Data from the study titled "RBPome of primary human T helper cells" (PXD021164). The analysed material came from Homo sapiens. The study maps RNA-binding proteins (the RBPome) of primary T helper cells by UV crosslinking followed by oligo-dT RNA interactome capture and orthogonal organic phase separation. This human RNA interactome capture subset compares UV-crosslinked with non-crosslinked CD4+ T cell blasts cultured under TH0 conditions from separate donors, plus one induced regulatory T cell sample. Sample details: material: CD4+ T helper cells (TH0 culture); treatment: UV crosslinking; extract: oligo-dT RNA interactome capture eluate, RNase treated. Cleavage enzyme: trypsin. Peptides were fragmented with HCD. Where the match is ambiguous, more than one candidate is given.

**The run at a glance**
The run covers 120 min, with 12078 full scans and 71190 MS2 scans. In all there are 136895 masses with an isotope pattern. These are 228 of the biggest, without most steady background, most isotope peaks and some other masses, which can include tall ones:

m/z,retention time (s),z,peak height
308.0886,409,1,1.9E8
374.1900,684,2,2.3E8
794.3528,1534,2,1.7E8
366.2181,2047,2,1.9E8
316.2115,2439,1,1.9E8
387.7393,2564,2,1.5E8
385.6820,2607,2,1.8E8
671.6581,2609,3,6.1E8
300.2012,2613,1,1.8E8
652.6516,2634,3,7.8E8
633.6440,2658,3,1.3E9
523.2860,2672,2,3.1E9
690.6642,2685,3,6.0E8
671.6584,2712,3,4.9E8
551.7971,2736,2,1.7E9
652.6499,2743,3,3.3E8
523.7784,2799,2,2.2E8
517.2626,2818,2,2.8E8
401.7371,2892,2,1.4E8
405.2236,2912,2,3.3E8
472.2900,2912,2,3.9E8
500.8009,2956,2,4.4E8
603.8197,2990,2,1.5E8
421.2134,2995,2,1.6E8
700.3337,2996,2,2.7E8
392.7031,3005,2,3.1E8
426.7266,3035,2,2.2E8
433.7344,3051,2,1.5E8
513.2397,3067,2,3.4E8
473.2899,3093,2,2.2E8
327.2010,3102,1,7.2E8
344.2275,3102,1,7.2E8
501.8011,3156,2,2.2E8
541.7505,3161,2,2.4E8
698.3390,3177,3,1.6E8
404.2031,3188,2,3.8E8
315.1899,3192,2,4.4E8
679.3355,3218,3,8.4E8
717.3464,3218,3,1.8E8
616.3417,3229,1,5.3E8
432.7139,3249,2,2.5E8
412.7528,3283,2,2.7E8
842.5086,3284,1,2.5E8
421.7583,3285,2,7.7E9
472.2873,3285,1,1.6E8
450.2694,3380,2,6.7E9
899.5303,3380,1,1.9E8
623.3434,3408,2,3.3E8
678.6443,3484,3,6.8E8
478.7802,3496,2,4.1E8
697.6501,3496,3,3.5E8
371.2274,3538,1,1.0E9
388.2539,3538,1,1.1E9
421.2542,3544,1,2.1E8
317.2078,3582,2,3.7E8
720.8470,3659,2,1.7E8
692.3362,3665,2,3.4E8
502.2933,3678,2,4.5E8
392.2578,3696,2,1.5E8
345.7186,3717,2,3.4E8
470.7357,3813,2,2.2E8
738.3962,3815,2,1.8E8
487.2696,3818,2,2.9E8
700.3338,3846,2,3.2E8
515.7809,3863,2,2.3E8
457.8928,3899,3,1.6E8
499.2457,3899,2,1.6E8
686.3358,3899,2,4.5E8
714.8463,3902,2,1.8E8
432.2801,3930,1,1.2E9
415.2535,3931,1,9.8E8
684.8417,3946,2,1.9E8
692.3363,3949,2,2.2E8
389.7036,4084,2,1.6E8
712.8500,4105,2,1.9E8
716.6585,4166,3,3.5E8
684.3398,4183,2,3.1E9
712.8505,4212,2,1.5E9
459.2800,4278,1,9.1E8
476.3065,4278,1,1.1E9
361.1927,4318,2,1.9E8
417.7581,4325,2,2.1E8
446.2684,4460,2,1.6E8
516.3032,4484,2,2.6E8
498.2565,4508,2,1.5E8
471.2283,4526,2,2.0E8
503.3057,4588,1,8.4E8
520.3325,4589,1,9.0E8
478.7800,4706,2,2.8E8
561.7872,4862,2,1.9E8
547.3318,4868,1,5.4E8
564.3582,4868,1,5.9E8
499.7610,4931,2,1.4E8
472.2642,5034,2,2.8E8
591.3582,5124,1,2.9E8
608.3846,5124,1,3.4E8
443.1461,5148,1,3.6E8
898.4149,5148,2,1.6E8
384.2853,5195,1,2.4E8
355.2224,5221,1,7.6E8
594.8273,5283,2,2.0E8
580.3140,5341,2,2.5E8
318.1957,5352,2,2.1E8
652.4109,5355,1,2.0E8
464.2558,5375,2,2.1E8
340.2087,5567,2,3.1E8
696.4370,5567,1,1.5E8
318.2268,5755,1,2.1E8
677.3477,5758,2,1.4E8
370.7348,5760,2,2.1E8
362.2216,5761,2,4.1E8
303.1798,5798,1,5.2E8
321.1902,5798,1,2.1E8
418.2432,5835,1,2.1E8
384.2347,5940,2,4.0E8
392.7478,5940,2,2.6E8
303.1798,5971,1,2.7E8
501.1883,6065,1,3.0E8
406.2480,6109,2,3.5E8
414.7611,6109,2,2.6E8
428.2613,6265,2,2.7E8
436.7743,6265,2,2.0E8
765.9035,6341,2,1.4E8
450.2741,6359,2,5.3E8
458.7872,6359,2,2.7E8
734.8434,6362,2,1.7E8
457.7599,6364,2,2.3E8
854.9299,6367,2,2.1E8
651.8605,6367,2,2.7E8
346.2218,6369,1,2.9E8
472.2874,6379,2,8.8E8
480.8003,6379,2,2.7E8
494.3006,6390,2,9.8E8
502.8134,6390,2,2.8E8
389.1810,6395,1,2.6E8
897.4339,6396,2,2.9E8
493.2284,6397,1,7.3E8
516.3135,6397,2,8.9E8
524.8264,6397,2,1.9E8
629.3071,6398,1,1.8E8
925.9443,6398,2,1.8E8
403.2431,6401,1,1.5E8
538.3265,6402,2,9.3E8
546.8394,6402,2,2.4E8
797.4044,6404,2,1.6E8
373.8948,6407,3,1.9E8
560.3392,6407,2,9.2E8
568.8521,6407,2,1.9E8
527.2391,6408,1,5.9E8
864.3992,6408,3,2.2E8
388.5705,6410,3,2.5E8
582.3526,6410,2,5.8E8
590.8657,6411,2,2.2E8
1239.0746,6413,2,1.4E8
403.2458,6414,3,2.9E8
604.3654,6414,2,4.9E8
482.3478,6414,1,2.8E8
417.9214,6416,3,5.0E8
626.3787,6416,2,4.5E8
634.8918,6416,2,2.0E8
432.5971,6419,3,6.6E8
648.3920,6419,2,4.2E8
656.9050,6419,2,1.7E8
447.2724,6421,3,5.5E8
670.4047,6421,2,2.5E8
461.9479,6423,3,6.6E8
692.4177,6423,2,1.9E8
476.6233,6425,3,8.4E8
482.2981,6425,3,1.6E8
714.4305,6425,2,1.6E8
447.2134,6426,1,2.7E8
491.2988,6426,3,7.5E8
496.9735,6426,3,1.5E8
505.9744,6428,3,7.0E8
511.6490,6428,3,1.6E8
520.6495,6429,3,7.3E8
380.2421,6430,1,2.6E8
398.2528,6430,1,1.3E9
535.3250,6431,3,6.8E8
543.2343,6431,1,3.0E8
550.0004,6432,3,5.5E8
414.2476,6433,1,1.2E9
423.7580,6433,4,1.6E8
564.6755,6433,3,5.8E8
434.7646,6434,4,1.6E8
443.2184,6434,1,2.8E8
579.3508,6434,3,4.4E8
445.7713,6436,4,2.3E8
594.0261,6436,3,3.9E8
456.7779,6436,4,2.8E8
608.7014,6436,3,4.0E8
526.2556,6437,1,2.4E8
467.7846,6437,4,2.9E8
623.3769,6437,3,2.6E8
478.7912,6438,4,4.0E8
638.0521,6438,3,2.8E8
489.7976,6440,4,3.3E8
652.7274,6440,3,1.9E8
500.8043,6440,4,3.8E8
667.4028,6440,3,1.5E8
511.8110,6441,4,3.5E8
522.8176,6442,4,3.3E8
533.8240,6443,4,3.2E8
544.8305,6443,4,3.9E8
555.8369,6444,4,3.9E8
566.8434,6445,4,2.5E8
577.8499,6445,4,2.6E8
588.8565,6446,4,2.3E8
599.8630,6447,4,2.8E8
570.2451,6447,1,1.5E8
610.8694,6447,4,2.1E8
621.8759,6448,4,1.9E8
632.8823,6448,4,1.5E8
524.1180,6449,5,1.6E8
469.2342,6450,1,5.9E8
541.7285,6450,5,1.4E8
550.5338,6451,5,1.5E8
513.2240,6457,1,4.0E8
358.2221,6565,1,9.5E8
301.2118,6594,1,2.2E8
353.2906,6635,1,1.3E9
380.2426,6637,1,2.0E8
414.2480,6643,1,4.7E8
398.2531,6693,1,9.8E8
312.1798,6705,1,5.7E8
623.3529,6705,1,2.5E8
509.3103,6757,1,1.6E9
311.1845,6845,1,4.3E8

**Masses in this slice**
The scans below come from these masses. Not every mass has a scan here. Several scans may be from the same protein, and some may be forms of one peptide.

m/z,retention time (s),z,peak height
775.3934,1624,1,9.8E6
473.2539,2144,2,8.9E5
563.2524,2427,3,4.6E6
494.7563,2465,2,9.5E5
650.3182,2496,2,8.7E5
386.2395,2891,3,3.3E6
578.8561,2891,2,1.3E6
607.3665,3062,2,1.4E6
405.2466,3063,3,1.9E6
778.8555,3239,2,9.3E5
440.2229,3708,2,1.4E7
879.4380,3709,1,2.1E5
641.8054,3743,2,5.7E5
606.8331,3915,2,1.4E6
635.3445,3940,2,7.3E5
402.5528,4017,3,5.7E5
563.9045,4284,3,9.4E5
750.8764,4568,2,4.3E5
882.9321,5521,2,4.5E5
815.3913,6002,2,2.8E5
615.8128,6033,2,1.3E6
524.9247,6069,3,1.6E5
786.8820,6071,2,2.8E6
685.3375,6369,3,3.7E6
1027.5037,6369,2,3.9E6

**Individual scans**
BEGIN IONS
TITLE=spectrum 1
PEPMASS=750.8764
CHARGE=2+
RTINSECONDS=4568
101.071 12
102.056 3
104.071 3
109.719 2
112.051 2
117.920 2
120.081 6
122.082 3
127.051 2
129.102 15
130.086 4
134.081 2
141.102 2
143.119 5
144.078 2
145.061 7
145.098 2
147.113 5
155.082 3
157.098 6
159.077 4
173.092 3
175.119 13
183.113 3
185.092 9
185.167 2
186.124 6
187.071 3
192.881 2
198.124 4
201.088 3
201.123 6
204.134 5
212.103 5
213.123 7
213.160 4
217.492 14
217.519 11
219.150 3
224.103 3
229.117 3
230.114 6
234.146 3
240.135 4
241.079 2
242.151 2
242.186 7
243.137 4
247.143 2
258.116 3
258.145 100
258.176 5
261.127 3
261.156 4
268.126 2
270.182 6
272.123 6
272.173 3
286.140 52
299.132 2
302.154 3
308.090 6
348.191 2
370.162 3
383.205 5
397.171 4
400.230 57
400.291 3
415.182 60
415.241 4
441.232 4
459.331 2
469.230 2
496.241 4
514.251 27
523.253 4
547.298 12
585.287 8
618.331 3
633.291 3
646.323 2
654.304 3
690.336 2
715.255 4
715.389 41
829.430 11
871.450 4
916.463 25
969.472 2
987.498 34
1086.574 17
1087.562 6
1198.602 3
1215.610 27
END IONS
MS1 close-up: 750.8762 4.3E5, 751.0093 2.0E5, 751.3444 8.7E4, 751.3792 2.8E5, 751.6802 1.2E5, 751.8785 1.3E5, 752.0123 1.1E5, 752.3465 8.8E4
Peak assignments: 175.119 = y1+, 400.230 = y3+, 547.298 = y4+, 618.331 = y5+, 715.389 = y6+, 829.430 = y7+, 916.463 = y8+, 987.498 = y9+, 1086.574 = y10+, 1215.610 = y11+, 286.140 = b2+, 415.182 = b3+, 514.251 = b4+, 585.287 = b5+, 383.205 = y3-NH3+, 268.126 = b2-H2O+, 397.171 = b3-H2O+, 496.241 = b4-H2O+, 654.304 = b6-H2O+, 145.061 = a1+, 258.145 = a2+, 159.077 = int. AS, 201.123 = int. EV-CO, 212.103 = int. NP, 229.117 = int. EV, 101.071 = Q immonium, 102.056 = E immonium, 120.081 = F immonium
Best match: D(cam)IEVASNPAFPQR [very low, 35%] / (cam)-DIEVASNPAFPQR [very low, 30%]
The fragments leave the site open.

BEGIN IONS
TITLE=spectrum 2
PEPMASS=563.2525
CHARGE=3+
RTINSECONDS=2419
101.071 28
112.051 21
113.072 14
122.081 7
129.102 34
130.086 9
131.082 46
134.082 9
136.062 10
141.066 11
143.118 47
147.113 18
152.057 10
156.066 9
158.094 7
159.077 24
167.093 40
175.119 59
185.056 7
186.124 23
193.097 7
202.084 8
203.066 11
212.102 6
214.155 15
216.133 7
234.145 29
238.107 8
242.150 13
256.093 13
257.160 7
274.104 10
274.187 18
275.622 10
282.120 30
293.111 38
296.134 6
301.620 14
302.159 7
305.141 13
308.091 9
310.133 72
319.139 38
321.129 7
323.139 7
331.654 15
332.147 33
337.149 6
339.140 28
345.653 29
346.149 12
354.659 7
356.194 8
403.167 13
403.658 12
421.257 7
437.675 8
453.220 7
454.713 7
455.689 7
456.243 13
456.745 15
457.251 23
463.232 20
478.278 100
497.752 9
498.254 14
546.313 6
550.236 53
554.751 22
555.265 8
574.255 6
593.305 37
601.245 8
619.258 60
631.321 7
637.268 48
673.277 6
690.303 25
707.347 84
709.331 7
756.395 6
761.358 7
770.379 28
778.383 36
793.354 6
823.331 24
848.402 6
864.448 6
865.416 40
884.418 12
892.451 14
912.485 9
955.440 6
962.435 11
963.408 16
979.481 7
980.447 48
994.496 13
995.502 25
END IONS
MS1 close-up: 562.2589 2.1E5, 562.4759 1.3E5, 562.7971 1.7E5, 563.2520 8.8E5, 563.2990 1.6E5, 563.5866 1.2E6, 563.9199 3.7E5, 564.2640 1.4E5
Peak assignments: 175.119 = y1+, 274.187 = y2+, 421.257 = y3+, 478.278 = y4+, 593.305 = y5+, 707.347 = y6+, 778.383 = y7+, 865.416 = y8+, 980.447 = y9+, 282.120 = b2+, 339.140 = b3+, 550.236 = b5+, 275.622 = b5++, 637.268 = b6+, 319.139 = b6++, 354.659 = b7++, 823.331 = b8+, 455.689 = b9++, 158.094 = y1-NH3+, 257.160 = y2-NH3+, 761.358 = y7-NH3+, 962.435 = y9-H2O+, 321.129 = b3-H2O+, 619.258 = b6-H2O+, 310.133 = b6-H2O++, 690.303 = b7-H2O+, 345.653 = b7-H2O++, 403.167 = b8-H2O++, 403.658 = b8-NH3++, 167.093 = a1+, 131.082 = int. SA-CO, 141.066 = int. SA-H2O, 159.077 = int. SA, 185.056 = int. DS-H2O, 202.084 = int. NS, 203.066 = int. DS, 212.102 = int. PN, 256.093 = int. SAD-H2O, 274.104 = int. SAD
Best match: H(cam)SGPNSADSANDGFVR [low, 55%] / (cam)-HSGPNSADSANDGFVR [very low, 20%]
The fragments leave the site open.

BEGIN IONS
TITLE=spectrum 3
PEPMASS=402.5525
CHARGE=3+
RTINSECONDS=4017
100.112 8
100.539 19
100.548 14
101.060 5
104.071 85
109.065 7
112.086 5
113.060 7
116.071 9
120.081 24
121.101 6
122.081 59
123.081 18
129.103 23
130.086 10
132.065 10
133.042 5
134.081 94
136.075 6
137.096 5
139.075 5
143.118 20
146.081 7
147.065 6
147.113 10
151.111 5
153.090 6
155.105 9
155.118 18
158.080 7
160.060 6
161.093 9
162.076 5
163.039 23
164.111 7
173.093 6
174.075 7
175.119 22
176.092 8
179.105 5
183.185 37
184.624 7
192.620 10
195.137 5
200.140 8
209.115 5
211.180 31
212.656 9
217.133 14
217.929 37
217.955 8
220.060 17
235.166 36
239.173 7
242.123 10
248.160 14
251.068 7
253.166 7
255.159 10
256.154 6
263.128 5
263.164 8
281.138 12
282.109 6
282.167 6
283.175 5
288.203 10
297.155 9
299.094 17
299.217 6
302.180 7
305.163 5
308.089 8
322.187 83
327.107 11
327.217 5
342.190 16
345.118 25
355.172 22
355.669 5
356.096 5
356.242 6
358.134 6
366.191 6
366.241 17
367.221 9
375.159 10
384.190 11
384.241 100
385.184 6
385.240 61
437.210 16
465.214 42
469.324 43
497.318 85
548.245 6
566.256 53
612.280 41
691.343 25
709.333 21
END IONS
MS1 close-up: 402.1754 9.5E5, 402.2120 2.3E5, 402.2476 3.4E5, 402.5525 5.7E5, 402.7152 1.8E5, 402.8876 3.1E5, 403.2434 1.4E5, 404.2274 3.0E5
Peak assignments: 147.113 = y1+, 248.160 = y2+, 465.214 = y4+, 612.280 = y5+, 709.333 = y6+, 355.172 = y6++, 327.217 = b2+, 164.111 = b2++, 384.241 = b3+, 192.620 = b3++, 497.318 = b4+, 129.103 = y1-H2O+, 130.086 = y1-NH3+, 116.071 = y2-NH3++, 155.105 = b2-H2O++, 143.118 = a1+, 299.217 = a2+, 356.242 = a3+, 469.324 = a4+, 112.086 = R-NH3 immonium, 120.081 = F immonium, 133.042 = C(cam) immonium
Best match: (cam)-LRGLPFGC(cam)TK [moderate, 70%]

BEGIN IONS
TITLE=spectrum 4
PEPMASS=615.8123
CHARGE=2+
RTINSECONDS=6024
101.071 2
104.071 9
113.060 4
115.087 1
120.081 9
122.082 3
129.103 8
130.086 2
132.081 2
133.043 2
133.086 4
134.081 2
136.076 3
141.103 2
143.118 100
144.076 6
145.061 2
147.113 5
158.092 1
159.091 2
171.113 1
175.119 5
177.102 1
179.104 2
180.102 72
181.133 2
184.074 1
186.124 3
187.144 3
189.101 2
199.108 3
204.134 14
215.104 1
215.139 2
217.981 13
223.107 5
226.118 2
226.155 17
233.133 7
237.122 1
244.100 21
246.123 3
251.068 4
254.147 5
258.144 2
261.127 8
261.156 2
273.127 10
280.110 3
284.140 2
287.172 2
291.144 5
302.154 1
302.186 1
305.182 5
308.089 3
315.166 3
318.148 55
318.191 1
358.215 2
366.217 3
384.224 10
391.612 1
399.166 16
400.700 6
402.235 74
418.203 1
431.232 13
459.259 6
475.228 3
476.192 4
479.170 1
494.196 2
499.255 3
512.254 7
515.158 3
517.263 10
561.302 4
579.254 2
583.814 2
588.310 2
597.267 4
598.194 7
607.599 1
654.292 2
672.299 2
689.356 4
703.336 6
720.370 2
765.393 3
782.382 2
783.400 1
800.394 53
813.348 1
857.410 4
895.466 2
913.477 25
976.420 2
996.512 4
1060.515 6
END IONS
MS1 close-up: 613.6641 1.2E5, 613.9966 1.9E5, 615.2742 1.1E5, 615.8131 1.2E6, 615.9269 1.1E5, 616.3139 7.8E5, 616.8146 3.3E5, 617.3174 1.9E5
Peak assignments: 147.113 = y1+, 204.134 = y2+, 305.182 = y3+, 402.235 = y4+, 517.263 = y5+, 703.336 = y6+, 800.394 = y7+, 400.700 = y7++, 913.477 = y8+, 1060.515 = y9+, 171.113 = b1+, 318.148 = b2+, 431.232 = b3+, 129.103 = y1-H2O+, 130.086 = y1-NH3+, 186.124 = y2-H2O+, 287.172 = y3-H2O+, 384.224 = y4-H2O+, 499.255 = y5-H2O+, 782.382 = y7-H2O+, 895.466 = y8-H2O+, 996.512 = y9-CH4SO+, 765.393 = b6-CH4SO+, 143.118 = a1+, 583.814 = parent-CH4SO++, 199.108 = int. PT, 233.133 = int. M(ox)L-CO, 261.127 = int. M(ox)L, 284.140 = int. PW, 399.166 = int. PWD, 512.254 = int. LPWD, 597.267 = int. PWDPT, 654.292 = int. PWDPTG, 159.091 = W immonium
Best match: (cam)-IM(ox)LPWDPTGK [high, 90%]

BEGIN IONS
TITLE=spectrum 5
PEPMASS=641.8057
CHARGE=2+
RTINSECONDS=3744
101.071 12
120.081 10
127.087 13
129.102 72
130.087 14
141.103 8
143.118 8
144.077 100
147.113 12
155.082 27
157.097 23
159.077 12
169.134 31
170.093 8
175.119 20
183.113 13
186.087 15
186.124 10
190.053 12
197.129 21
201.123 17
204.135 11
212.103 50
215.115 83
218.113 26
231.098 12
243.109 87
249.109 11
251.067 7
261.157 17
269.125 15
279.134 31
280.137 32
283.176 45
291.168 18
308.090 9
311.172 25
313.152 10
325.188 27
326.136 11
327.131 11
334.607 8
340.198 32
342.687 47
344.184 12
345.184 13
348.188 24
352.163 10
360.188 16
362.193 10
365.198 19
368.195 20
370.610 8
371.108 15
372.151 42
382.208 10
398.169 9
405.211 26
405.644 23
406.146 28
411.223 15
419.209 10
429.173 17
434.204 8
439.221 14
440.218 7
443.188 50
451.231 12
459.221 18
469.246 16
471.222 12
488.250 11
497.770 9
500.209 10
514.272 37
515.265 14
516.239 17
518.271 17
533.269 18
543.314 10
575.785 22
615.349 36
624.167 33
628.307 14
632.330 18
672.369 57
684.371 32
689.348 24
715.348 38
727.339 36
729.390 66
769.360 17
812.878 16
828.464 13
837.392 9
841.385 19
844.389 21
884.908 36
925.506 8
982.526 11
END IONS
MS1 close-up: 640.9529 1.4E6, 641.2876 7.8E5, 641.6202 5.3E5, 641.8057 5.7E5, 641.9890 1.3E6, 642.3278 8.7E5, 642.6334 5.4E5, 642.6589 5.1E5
Peak assignments: 175.119 = y1+, 514.272 = y4+, 628.307 = y5+, 715.348 = y6+, 844.389 = y7+, 326.136 = b3+, 439.221 = b4+, 183.113 = a2+, 411.223 = a4+, 101.071 = Q immonium
Best match: (pyro)-QVDLESNPQNR [high, 90%]

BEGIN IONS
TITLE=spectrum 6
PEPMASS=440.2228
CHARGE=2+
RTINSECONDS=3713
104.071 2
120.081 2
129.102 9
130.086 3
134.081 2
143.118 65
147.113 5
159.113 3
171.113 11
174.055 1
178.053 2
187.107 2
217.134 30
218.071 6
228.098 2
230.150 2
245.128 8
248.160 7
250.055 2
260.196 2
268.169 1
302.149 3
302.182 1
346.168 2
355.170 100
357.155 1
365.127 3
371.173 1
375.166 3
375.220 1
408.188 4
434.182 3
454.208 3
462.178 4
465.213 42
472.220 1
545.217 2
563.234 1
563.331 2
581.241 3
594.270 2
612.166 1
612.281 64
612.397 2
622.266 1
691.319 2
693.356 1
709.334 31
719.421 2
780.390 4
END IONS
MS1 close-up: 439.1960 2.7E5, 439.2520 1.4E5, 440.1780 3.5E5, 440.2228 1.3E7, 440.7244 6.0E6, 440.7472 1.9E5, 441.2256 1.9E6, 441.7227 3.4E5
Peak assignments: 147.113 = y1+, 248.160 = y2+, 408.188 = y3+, 465.213 = y4+, 612.281 = y5+, 709.334 = y6+, 355.170 = y6++, 171.113 = b2+, 268.169 = b3+, 129.102 = y1-H2O+, 130.086 = y1-NH3+, 230.150 = y2-H2O+, 594.270 = y5-H2O+, 691.319 = y6-H2O+, 346.168 = y6-H2O++, 143.118 = a2+, 217.134 = int. PF-CO, 245.128 = int. PF, 302.149 = int. PFG, 365.127 = int. FGC(cam), 462.178 = int. PFGC(cam), 120.081 = F immonium
Best match: GLPFGC(cam)TK [very high, 99%]

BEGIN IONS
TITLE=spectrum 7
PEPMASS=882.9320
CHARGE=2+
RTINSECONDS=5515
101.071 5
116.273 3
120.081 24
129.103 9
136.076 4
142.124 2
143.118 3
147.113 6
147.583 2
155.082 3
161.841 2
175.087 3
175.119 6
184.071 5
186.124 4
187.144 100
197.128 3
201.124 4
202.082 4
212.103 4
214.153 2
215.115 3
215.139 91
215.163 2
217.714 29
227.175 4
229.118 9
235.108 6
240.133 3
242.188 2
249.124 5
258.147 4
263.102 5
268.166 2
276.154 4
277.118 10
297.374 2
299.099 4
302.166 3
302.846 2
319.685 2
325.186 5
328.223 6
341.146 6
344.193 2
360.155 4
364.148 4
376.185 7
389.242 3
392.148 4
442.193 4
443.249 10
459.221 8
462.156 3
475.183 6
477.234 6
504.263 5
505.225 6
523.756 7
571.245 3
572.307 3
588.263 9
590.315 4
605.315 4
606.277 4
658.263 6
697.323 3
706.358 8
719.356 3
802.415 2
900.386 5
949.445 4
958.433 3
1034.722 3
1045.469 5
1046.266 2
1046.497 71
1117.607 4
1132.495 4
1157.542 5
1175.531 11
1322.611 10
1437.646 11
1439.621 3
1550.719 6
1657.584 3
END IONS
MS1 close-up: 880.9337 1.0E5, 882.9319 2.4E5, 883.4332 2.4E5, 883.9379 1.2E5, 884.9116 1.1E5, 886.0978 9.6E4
Peak assignments: 147.113 = y1+, 276.154 = y2+, 389.242 = y3+, 504.263 = y4+, 605.315 = y5+, 706.358 = y6+, 949.445 = y8+, 1046.497 = y9+, 523.756 = y9++, 1175.531 = y10+, 588.263 = y10++, 1322.611 = y11+, 1437.646 = y12+, 1550.719 = y13+, 215.139 = b2+, 328.223 = b3+, 443.249 = b4+, 590.315 = b5+, 719.356 = b6+, 129.103 = y1-H2O+, 258.147 = y2-H2O+, 1157.542 = y10-H2O+, 197.128 = b2-H2O+, 572.307 = b5-H2O+, 187.144 = a2+, 201.124 = int. ID-CO, 212.103 = int. PN, 227.175 = int. II, 229.118 = int. ID, 235.108 = int. DF-CO, 249.124 = int. FE-CO, 263.102 = int. DF, 277.118 = int. FE, 341.146 = int. EPN, 376.185 = int. IDF, 442.193 = int. PNET, 505.225 = int. IDFE, 658.263 = int. PNETTD, 120.081 = F immonium
Best match: TIIDFEPNETTDLEK [very high, 99%]

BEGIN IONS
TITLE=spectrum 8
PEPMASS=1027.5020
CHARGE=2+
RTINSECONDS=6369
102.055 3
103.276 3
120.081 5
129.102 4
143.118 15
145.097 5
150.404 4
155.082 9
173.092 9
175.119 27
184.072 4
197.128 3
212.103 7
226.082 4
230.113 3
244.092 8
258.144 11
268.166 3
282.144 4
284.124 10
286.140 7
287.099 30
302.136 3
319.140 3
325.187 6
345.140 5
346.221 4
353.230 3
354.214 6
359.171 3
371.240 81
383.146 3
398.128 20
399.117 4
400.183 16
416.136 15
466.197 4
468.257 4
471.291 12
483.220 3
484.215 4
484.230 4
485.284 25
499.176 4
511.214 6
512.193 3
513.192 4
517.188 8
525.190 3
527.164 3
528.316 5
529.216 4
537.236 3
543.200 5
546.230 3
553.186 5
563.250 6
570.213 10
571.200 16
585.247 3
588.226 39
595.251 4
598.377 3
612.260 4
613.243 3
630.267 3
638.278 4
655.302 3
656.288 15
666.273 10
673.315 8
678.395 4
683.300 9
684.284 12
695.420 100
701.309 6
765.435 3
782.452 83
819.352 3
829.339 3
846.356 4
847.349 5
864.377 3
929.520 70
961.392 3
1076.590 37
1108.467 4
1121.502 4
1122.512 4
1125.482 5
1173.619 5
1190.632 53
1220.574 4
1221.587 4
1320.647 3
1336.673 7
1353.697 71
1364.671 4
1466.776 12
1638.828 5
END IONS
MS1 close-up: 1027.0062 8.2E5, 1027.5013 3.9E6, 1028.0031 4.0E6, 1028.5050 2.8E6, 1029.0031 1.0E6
Peak assignments: 175.119 = y1+, 371.240 = y3+, 485.284 = y4+, 695.420 = y6+, 782.452 = y7+, 929.520 = y8+, 1076.590 = y9+, 1190.632 = y10+, 1353.697 = y11+, 1466.776 = y12+, 1638.828 = y13+, 173.092 = b2+, 302.136 = b3+, 588.226 = b5+, 701.309 = b6+, 864.377 = b7+, 1125.482 = b9+, 353.230 = y3-H2O+, 354.214 = y3-NH3+, 468.257 = y4-NH3+, 678.395 = y6-NH3+, 1336.673 = y11-NH3+, 155.082 = b2-H2O+, 284.124 = b3-H2O+, 570.213 = b5-H2O+, 571.200 = b5-NH3+, 683.300 = b6-H2O+, 684.284 = b6-NH3+, 846.356 = b7-H2O+, 847.349 = b7-NH3+, 961.392 = b8-NH3+, 1108.467 = b9-NH3+, 145.097 = a2+, 673.315 = a6+, 197.128 = int. PV, 212.103 = int. NP, 226.082 = int. EN-H2O, 244.092 = int. EN, 258.144 = int. D(cam)I-CO, 286.140 = int. D(cam)I, 287.099 = int. ND(cam), 325.187 = int. PLN, 345.140 = int. TEN, 400.183 = int. ND(cam)I, 517.188 = int. TEND(cam), 563.250 = int. ND(cam)IY, 102.055 = E immonium, 120.081 = F immonium
Best match: ATEND(cam)IYNFFSPLNPVR [high, 90%]

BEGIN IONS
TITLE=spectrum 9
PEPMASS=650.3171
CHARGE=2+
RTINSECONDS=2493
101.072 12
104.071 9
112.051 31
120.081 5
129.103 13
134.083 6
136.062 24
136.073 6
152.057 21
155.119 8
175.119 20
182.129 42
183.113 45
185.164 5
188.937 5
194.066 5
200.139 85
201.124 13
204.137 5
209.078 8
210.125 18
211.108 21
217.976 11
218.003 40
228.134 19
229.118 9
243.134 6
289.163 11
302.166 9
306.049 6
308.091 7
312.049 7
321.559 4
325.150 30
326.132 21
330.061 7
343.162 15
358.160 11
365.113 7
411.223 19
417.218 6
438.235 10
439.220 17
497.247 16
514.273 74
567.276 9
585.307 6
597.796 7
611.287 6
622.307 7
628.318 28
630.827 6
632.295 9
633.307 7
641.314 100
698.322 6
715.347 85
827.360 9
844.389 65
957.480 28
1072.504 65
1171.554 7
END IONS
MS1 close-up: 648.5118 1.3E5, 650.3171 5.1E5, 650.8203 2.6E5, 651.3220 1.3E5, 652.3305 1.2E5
Compared with scan 5, this peptide measures about 17.02 Da heavier. The peaks in common include that scan's y1+, y4+, y5+, y6+ and y7+. Shifted by that mass: that scan's b3+ to 343.162.
Peak assignments: 175.119 = y1+, 289.163 = y2+, 417.218 = y3+, 514.273 = y4+, 628.318 = y5+, 715.347 = y6+, 844.389 = y7+, 957.480 = y8+, 1072.504 = y9+, 1171.554 = y10+, 228.134 = b2+, 343.162 = b3+, 497.247 = y4-NH3+, 611.287 = y5-NH3+, 698.322 = y6-NH3+, 827.360 = y7-NH3+, 210.125 = b2-H2O+, 211.108 = b2-NH3+, 325.150 = b3-H2O+, 326.132 = b3-NH3+, 438.235 = b4-H2O+, 439.220 = b4-NH3+, 567.276 = b5-H2O+, 101.072 = a1+, 200.139 = a2+, 641.314 = parent-H2O++, 201.124 = int. DL-CO, 229.118 = int. DL, 243.134 = int. LE, 358.160 = int. DLE
Best match: QVDLESNPQNR [very high, 99%]

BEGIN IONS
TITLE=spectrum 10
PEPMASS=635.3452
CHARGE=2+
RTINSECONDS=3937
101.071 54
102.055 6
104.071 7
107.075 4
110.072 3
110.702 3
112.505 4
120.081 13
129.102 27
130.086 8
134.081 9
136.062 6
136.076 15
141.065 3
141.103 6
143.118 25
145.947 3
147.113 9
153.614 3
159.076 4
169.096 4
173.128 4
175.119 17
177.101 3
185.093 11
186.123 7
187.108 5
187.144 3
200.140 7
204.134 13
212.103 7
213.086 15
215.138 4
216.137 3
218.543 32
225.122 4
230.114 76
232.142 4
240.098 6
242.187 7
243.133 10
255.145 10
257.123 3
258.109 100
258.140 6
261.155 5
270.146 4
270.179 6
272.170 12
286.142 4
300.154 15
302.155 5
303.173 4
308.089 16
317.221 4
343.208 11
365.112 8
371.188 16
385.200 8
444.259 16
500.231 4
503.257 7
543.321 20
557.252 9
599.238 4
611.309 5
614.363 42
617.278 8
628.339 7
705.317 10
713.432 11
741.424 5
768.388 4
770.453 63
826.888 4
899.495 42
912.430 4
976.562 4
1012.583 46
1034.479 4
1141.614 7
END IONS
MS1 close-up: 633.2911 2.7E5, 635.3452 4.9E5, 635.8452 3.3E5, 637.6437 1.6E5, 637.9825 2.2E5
Peak assignments: 175.119 = y1+, 272.170 = y2+, 343.208 = y3+, 444.259 = y4+, 543.321 = y5+, 614.363 = y6+, 713.432 = y7+, 770.453 = y8+, 899.495 = y9+, 1012.583 = y10+, 1141.614 = y11+, 258.109 = b2+, 371.188 = b3+, 500.231 = b4+, 557.252 = b5+, 255.145 = y2-NH3+, 240.098 = b2-H2O+, 101.071 = a1+, 230.114 = a2+, 141.103 = int. AP-CO, 169.096 = int. AP, 215.138 = int. EL-CO, 225.122 = int. EL-H2O, 243.133 = int. EL, 270.146 = int. TAP, 270.179 = int. VAV, 286.142 = int. EGV, 300.154 = int. LEG, 102.055 = E immonium
Best match: (cam)-AELEGVAVTAPR [moderate, 70%] / AE(cam)LEGVAVTAPR [very low, 15%]
The fragments leave the site open.

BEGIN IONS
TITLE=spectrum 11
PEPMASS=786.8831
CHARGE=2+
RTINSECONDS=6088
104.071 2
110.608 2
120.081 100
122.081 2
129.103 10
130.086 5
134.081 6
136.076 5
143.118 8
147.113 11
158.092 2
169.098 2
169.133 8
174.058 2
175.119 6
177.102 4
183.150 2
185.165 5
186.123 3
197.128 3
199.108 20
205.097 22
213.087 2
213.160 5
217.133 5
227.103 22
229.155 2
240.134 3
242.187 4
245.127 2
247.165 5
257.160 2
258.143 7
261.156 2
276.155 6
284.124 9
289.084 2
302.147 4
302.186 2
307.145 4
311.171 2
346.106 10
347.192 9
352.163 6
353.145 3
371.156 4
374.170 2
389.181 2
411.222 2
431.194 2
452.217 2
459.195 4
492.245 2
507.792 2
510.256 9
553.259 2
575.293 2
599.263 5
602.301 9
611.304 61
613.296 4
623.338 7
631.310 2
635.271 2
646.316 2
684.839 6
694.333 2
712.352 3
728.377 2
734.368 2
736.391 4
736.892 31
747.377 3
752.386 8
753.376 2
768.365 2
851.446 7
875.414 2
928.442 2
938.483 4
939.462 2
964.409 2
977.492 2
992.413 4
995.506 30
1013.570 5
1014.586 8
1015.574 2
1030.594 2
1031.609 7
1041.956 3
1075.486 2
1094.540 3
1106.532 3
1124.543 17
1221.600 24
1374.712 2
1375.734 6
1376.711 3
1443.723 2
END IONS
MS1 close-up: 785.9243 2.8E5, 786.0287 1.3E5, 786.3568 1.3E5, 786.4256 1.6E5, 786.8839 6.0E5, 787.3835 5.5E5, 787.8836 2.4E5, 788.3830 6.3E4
Peak assignments: 147.113 = y1+, 276.155 = y2+, 347.192 = y3+, 510.256 = y4+, 623.338 = y5+, 752.386 = y6+, 851.446 = y7+, 938.483 = y8+, 995.506 = y9+, 1124.543 = y10+, 1221.600 = y11+, 611.304 = y11++, 684.839 = y12++, 205.097 = b2+, 352.163 = b3+, 129.103 = y1-H2O+, 130.086 = y1-NH3+, 258.143 = y2-H2O+, 492.245 = y4-H2O+, 734.368 = y6-H2O+, 977.492 = y9-H2O+, 1106.532 = y10-H2O+, 602.301 = y11-H2O++, 177.102 = a2+, 199.108 = int. PE-CO, 217.133 = int. FP-CO, 227.103 = int. PE, 245.127 = int. FP, 284.124 = int. PEG, 371.156 = int. PEGS, 374.170 = int. FPE, 431.194 = int. GFPE, 599.263 = int. PEGSVE, 120.081 = F immonium, 136.076 = Y immonium
Best match: FGFPEGSVELYAEK [very high, 99%]

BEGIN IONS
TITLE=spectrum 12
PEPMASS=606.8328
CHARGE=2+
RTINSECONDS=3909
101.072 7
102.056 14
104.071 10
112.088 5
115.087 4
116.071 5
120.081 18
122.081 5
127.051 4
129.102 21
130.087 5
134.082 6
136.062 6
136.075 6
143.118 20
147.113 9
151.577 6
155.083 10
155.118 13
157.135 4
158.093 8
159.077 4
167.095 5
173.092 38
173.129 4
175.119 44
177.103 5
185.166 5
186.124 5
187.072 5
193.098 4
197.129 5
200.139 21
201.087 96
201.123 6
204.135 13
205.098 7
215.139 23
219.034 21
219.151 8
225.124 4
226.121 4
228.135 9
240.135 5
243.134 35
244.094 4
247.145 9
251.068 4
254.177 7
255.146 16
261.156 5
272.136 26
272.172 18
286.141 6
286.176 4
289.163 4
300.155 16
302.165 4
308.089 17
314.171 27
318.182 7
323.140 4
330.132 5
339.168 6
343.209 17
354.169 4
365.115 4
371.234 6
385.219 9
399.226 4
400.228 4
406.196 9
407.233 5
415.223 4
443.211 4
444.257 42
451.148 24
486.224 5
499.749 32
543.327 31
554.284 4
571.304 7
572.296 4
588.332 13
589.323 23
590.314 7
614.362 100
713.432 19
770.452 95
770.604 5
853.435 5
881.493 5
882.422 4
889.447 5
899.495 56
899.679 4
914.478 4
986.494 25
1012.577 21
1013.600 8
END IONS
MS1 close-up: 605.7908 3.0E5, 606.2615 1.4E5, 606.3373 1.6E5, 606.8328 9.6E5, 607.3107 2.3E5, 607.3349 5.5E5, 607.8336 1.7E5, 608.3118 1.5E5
Peak assignments: 175.119 = y1+, 272.172 = y2+, 343.209 = y3+, 444.257 = y4+, 543.327 = y5+, 614.362 = y6+, 713.432 = y7+, 770.452 = y8+, 899.495 = y9+, 1012.577 = y10+, 201.087 = b2+, 314.171 = b3+, 443.211 = b4+, 158.093 = y1-NH3+, 255.146 = y2-NH3+, 173.092 = a2+, 286.176 = a3+, 159.077 = int. EG-CO, 173.129 = int. VT-CO, 187.072 = int. EG, 201.123 = int. VT, 215.139 = int. EL-CO, 225.124 = int. EL-H2O, 228.135 = int. GVA, 243.134 = int. EL, 286.141 = int. EGV, 300.155 = int. LEG, 399.226 = int. LEGV, 102.056 = E immonium, 112.088 = R-NH3 immonium
Best match: AELEGVAVTAPR [very high, 99%]

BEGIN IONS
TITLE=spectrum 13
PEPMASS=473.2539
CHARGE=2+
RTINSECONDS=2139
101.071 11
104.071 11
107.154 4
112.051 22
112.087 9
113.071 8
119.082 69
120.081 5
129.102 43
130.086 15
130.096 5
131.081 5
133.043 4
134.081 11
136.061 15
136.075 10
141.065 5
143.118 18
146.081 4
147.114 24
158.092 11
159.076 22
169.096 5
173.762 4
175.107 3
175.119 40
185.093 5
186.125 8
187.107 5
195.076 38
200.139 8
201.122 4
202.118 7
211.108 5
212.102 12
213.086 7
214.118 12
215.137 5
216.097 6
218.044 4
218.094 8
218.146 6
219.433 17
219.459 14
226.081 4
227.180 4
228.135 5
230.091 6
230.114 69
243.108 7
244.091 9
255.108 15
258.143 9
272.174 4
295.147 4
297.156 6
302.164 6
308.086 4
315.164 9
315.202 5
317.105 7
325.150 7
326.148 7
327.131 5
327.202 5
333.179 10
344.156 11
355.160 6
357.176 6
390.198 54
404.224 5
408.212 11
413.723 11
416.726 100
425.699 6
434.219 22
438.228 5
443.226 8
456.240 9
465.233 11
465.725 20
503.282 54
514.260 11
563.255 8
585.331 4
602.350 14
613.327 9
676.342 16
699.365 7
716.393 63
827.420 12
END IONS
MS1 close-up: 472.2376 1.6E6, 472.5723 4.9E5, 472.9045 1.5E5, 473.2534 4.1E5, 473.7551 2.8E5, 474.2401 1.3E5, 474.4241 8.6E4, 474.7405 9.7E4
Peak assignments: 147.114 = y1+, 333.179 = y2+, 390.198 = y3+, 503.282 = y4+, 602.350 = y5+, 716.393 = y6+, 230.114 = b2+, 344.156 = b3+, 443.226 = b4+, 613.327 = b6+, 129.102 = y1-H2O+, 130.086 = y1-NH3+, 315.164 = y2-H2O+, 699.365 = y6-NH3+, 827.420 = y7-NH3+, 413.723 = y7-H2O++, 212.102 = b2-H2O+, 213.086 = b2-NH3+, 326.148 = b3-H2O+, 327.131 = b3-NH3+, 202.118 = a2+, 585.331 = a6+, 327.202 = int. NVL, 357.176 = int. LGE(cam), 101.071 = Q immonium
Best match: TQNVLGE(cam)K [high, 90%]

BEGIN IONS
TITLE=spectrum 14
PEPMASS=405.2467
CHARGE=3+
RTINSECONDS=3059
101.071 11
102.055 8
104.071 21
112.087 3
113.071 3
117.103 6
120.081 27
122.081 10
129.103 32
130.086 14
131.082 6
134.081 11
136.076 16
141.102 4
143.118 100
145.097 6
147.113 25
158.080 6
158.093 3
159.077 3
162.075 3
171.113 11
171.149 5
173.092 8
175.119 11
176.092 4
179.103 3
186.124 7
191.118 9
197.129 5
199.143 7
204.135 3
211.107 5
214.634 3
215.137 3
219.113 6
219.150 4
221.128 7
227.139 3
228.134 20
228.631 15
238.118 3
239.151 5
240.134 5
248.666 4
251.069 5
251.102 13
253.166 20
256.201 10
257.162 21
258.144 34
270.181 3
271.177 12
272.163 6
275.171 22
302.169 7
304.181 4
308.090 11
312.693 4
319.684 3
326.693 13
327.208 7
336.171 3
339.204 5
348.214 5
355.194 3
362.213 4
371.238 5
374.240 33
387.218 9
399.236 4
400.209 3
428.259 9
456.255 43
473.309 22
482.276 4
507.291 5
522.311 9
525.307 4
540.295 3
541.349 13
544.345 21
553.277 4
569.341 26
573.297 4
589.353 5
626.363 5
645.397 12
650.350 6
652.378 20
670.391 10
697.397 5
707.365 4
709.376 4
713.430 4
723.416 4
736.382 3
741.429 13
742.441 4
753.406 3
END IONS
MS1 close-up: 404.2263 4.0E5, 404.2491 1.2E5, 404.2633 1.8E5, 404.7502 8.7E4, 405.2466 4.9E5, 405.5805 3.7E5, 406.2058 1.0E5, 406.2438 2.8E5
Peak assignments: 147.113 = y1+, 275.171 = y2+, 374.240 = y3+, 473.309 = y4+, 544.345 = y5+, 645.397 = y6+, 522.311 = y9++, 171.113 = b1+, 327.208 = b2+, 456.255 = b3+, 228.631 = b3++, 569.341 = b4+, 670.391 = b5+, 741.429 = b6+, 129.103 = y1-H2O+, 130.086 = y1-NH3+, 257.162 = y2-H2O+, 258.144 = y2-NH3+, 652.378 = b5-H2O+, 326.693 = b5-H2O++, 723.416 = b6-H2O+, 362.213 = b6-H2O++, 525.307 = b9-H2O++, 143.118 = a1+, 428.259 = a3+, 541.349 = a4+, 713.430 = a6+, 399.236 = parent-H2O+++, 145.097 = int. TA-CO, 171.149 = int. VV-CO, 173.092 = int. TA, 197.129 = int. LT-H2O, 199.143 = int. VV, 215.137 = int. LT, 228.134 = int. VQ, 270.181 = int. AVV, 272.163 = int. TAV, 101.071 = Q immonium, 102.055 = E immonium, 112.087 = R-NH3 immonium
Best match: (cam)-IRELTAVVQK [high, 90%]

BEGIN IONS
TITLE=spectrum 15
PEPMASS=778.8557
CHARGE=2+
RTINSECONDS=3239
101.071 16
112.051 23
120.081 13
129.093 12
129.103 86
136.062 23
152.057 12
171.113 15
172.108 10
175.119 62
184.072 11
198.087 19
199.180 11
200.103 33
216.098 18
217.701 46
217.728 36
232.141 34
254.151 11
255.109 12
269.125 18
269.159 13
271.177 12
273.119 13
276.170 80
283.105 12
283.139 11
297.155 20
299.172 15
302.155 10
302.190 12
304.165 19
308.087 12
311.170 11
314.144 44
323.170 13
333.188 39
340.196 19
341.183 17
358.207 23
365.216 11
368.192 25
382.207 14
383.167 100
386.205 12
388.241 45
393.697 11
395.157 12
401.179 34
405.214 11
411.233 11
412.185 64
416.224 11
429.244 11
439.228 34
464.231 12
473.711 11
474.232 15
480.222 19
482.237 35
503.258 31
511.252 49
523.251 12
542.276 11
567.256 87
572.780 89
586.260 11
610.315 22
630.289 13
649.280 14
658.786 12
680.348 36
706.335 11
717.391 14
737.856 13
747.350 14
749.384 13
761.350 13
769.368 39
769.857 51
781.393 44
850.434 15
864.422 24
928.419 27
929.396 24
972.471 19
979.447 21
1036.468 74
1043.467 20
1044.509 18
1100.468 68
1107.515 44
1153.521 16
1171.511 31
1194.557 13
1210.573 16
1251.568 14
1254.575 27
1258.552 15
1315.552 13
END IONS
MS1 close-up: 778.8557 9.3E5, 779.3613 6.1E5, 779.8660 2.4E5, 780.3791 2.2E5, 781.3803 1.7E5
Peak assignments: 175.119 = y1+, 232.141 = y2+, 333.188 = y3+, 480.222 = y4+, 567.256 = y5+, 680.348 = y6+, 781.393 = y7+, 928.419 = y8+, 1043.467 = y9+, 1100.468 = y10+, 1171.511 = y11+, 586.260 = y11++, 1258.552 = y12+, 1315.552 = y13+, 299.172 = b4+, 386.205 = b5+, 416.224 = y4-CH4SO+, 503.258 = y5-CH4SO+, 717.391 = y7-CH4SO+, 864.422 = y8-CH4SO+, 979.447 = y9-CH4SO+, 1036.468 = y10-CH4SO+, 1107.515 = y11-CH4SO+, 1251.568 = y13-CH4SO+, 649.280 = y13-H2O++, 368.192 = b5-H2O+, 439.228 = b6-H2O+, 101.071 = a2+, 271.177 = a4+, 358.207 = a5+, 769.857 = parent-H2O++, 198.087 = int. GSA-H2O, 216.098 = int. GSA, 273.119 = int. GSAG
Best match: AGLGSAGDM(ox)TLSM(ox)TGR [very high, 99%]

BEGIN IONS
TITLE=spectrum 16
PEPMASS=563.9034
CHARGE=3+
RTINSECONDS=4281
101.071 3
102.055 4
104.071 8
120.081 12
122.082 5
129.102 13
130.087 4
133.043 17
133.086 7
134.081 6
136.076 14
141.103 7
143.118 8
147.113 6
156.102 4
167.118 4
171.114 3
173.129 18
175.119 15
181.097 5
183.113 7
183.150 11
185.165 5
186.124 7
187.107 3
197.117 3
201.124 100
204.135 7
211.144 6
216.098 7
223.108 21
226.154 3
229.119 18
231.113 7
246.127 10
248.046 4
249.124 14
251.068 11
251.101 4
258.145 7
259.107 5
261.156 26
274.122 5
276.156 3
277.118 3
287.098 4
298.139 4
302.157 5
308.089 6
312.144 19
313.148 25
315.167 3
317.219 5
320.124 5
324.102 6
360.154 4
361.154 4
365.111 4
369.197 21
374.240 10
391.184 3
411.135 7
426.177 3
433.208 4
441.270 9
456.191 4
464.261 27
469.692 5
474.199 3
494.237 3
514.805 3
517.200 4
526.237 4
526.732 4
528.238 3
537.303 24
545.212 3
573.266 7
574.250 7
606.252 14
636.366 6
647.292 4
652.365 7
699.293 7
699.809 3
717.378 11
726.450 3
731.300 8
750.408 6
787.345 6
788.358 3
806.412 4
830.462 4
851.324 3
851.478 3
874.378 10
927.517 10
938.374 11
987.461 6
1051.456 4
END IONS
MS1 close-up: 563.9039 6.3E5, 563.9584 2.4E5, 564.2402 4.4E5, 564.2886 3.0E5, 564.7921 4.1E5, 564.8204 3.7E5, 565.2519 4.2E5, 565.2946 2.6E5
Peak assignments: 175.119 = y1+, 369.197 = y2+, 647.292 = y4+, 426.177 = y6++, 938.374 = y7+, 469.692 = y7++, 1051.456 = y8+, 526.237 = y8++, 606.252 = y9++, 731.300 = y11++, 229.119 = b2+, 787.345 = y6-CH4SO+, 874.378 = y7-CH4SO+, 987.461 = y8-CH4SO+, 494.237 = y8-CH4SO++, 574.250 = y9-CH4SO++, 298.139 = b3-H2O+, 201.124 = a2+, 258.145 = int. LSG, 361.154 = int. C(cam)LS, 411.135 = int. SYC(cam), 133.043 = C(cam) immonium, 136.076 = Y immonium
Best match: DLSYC(cam)LSGM(ox)YDH(cam)R [high, 90%]

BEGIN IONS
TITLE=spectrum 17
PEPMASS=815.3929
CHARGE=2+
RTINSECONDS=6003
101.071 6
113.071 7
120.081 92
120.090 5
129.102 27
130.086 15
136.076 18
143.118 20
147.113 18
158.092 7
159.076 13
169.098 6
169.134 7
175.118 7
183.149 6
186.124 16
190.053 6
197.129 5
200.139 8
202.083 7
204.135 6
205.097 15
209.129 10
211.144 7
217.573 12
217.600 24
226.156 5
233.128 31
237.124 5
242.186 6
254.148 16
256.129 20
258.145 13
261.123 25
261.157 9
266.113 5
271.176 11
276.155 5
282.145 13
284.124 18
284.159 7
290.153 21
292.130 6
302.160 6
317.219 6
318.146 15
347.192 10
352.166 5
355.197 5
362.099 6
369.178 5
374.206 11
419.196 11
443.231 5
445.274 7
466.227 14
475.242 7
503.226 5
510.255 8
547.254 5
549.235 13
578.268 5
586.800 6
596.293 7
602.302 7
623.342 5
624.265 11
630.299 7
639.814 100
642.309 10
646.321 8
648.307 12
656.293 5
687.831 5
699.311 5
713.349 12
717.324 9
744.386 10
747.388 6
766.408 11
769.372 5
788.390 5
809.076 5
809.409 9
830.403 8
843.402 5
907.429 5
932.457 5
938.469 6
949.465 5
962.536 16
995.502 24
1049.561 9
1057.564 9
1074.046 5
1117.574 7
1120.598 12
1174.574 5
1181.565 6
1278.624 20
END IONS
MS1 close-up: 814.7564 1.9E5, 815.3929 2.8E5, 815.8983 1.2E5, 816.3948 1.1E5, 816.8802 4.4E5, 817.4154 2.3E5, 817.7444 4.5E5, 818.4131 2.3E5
Peak assignments: 147.113 = y1+, 276.155 = y2+, 347.192 = y3+, 510.255 = y4+, 623.342 = y5+, 995.502 = y9+, 1181.565 = y10+, 1278.624 = y11+, 639.814 = y11++, 713.349 = y12++, 205.097 = b2+, 352.166 = b3+, 129.102 = y1-H2O+, 130.086 = y1-NH3+, 258.145 = y2-H2O+, 656.293 = int. PE(cam)GSVE, 120.081 = F immonium, 136.076 = Y immonium
Best match: FGFPE(cam)GSVELYAEK [low, 45%] / FGFPEGSVE(cam)LYAEK [very low, 30%]
The fragments leave the site open.

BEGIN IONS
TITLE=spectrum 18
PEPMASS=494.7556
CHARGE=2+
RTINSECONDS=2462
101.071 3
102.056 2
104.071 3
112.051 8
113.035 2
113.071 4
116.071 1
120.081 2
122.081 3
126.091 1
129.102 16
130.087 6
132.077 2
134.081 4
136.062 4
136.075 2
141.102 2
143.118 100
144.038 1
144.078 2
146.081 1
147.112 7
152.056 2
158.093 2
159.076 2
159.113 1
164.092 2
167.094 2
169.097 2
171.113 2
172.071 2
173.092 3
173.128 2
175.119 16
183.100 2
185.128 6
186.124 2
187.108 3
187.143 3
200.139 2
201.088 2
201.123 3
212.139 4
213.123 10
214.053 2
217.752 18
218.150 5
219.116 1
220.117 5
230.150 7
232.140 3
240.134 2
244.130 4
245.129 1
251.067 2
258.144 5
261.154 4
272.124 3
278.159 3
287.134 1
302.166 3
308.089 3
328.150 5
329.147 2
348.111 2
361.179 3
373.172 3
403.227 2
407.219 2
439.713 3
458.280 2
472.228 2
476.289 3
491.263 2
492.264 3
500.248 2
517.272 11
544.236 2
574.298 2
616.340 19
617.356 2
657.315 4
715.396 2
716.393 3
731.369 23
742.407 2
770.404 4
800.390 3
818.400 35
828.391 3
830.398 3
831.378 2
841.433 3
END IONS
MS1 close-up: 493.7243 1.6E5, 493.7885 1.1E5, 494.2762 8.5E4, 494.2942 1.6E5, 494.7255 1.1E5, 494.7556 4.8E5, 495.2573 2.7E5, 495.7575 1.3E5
Peak assignments: 175.119 = y1+, 403.227 = y3+, 517.272 = y4+, 616.340 = y5+, 731.369 = y6+, 818.400 = y7+, 171.113 = b1+, 258.144 = b2+, 373.172 = b3+, 158.093 = y1-NH3+, 287.134 = y2-NH3+, 500.248 = y4-NH3+, 800.390 = y7-H2O+, 240.134 = b2-H2O+, 143.118 = a1+, 230.150 = a2+, 329.147 = int. DVN, 102.056 = E immonium
Best match: (cam)-LSDVNVER [high, 85%]

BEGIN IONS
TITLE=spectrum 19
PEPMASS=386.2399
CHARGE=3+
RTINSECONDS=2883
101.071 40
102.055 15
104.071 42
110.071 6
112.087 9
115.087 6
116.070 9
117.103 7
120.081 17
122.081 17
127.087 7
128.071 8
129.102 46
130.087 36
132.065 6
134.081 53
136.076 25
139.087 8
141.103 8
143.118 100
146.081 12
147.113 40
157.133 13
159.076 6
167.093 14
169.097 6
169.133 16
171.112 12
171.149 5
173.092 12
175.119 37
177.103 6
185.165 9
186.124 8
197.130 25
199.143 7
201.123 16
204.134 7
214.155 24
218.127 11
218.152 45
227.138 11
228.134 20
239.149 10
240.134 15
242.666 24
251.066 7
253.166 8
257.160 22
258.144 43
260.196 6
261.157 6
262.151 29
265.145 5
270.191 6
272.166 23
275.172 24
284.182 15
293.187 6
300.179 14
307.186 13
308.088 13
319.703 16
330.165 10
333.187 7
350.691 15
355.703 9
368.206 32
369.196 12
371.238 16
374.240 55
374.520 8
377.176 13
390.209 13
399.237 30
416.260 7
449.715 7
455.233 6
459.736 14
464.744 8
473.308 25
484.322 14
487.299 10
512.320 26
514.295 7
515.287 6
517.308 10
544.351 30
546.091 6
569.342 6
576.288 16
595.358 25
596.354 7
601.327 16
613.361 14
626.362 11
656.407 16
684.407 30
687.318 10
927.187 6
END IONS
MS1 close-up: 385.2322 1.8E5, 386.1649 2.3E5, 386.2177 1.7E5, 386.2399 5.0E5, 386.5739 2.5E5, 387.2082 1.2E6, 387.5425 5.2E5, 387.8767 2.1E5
Compared with scan 14, the neutral mass is about 57.02 Da lighter. Recurring here: that scan's y1+, y2+, y3+, y4+ and y5+. Shifted by that mass: that scan's b2+ to 270.191, b3+ to 399.237, b4+ to 512.320, b5+ to 613.361, b6+ to 684.407.
Peak assignments: 147.113 = y1+, 275.172 = y2+, 374.240 = y3+, 473.308 = y4+, 544.351 = y5+, 270.191 = b2+, 399.237 = b3+, 512.320 = b4+, 613.361 = b5+, 307.186 = b5++, 684.407 = b6+, 129.102 = y1-H2O+, 130.087 = y1-NH3+, 257.160 = y2-H2O+, 258.144 = y2-NH3+, 253.166 = b2-NH3+, 127.087 = b2-NH3++, 595.358 = b5-H2O+, 371.238 = a3+, 484.322 = a4+, 656.407 = a6+, 101.071 = Q immonium, 102.055 = E immonium, 112.087 = R-NH3 immonium
Best match: IRELTAVVQK [very high, 99%]

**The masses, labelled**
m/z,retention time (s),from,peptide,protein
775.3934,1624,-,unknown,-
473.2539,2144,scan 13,TQNVLGE(cam)K,RPS3
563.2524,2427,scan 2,H(cam)SGPNSADSANDGFVR (uncertain),"HNRNPF, if the peptide is right"
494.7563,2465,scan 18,(cam)-LSDVNVER,HELZ
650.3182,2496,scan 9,QVDLESNPQNR,HELZ
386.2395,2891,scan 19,IRELTAVVQK,RPS3
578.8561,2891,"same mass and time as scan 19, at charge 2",IRELTAVVQK,RPS3
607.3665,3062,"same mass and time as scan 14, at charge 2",(cam)-IRELTAVVQK,RPS3
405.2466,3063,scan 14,(cam)-IRELTAVVQK,RPS3
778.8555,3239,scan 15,AGLGSAGDM(ox)TLSM(ox)TGR,CCDC9
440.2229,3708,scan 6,GLPFGC(cam)TK,HNRNPF
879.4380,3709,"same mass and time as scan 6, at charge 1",GLPFGC(cam)TK,HNRNPF
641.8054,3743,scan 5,(pyro)-QVDLESNPQNR,HELZ
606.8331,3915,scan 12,AELEGVAVTAPR,CCDC9
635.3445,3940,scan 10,(cam)-AELEGVAVTAPR (site uncertain),CCDC9
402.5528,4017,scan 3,(cam)-LRGLPFGC(cam)TK (uncertain),"HNRNPF, if the peptide is right"
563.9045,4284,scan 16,DLSYC(cam)LSGM(ox)YDH(cam)R,HNRNPF
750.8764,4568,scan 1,D(cam)IEVASNPAFPQR (only a guess),"HELZ, if the peptide is right"
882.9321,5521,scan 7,TIIDFEPNETTDLEK,HELZ
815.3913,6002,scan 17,FGFPE(cam)GSVELYAEK (only a guess),"RPS3, if the peptide is right"
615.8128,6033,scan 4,(cam)-IM(ox)LPWDPTGK,RPS3
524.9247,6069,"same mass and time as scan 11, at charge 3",FGFPEGSVELYAEK,RPS3
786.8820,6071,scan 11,FGFPEGSVELYAEK,RPS3
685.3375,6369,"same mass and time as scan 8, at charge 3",ATEND(cam)IYNFFSPLNPVR,HNRNPF (or a close relative)
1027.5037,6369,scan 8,ATEND(cam)IYNFFSPLNPVR,HNRNPF (or a close relative)

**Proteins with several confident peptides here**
- Scans 4, 11, 13, 14 and 19: 4 peptides of Small ribosomal subunit protein uS3 (RPS3, P23396). These scans cover residues 55-62, 66-75, 77-90 and 188-197 of its 243 residues. Scan 17 may belong here too.
- Scans 5, 7, 9 and 18: 3 peptides of Probable helicase with zinc finger domain (HELZ, P42694). These scans cover residues 412-426, 972-979 and 1306-1316 of its 1942 residues. Scan 1 may belong here too.
- Scans 6, 8 and 16: 3 peptides of Heterogeneous nuclear ribonucleoprotein F (HNRNPF, P52597). These scans cover residues 117-124, 263-275 and 300-316 of its 415 residues. 1 of the peptides could also come from a close relative. Scans 2 and 3 may belong here too.
- Scans 10, 12 and 15: 2 peptides of Coiled-coil domain-containing protein 9 (CCDC9, Q9Y3X0). These scans cover residues 45-56 and 244-259 of its 531 residues.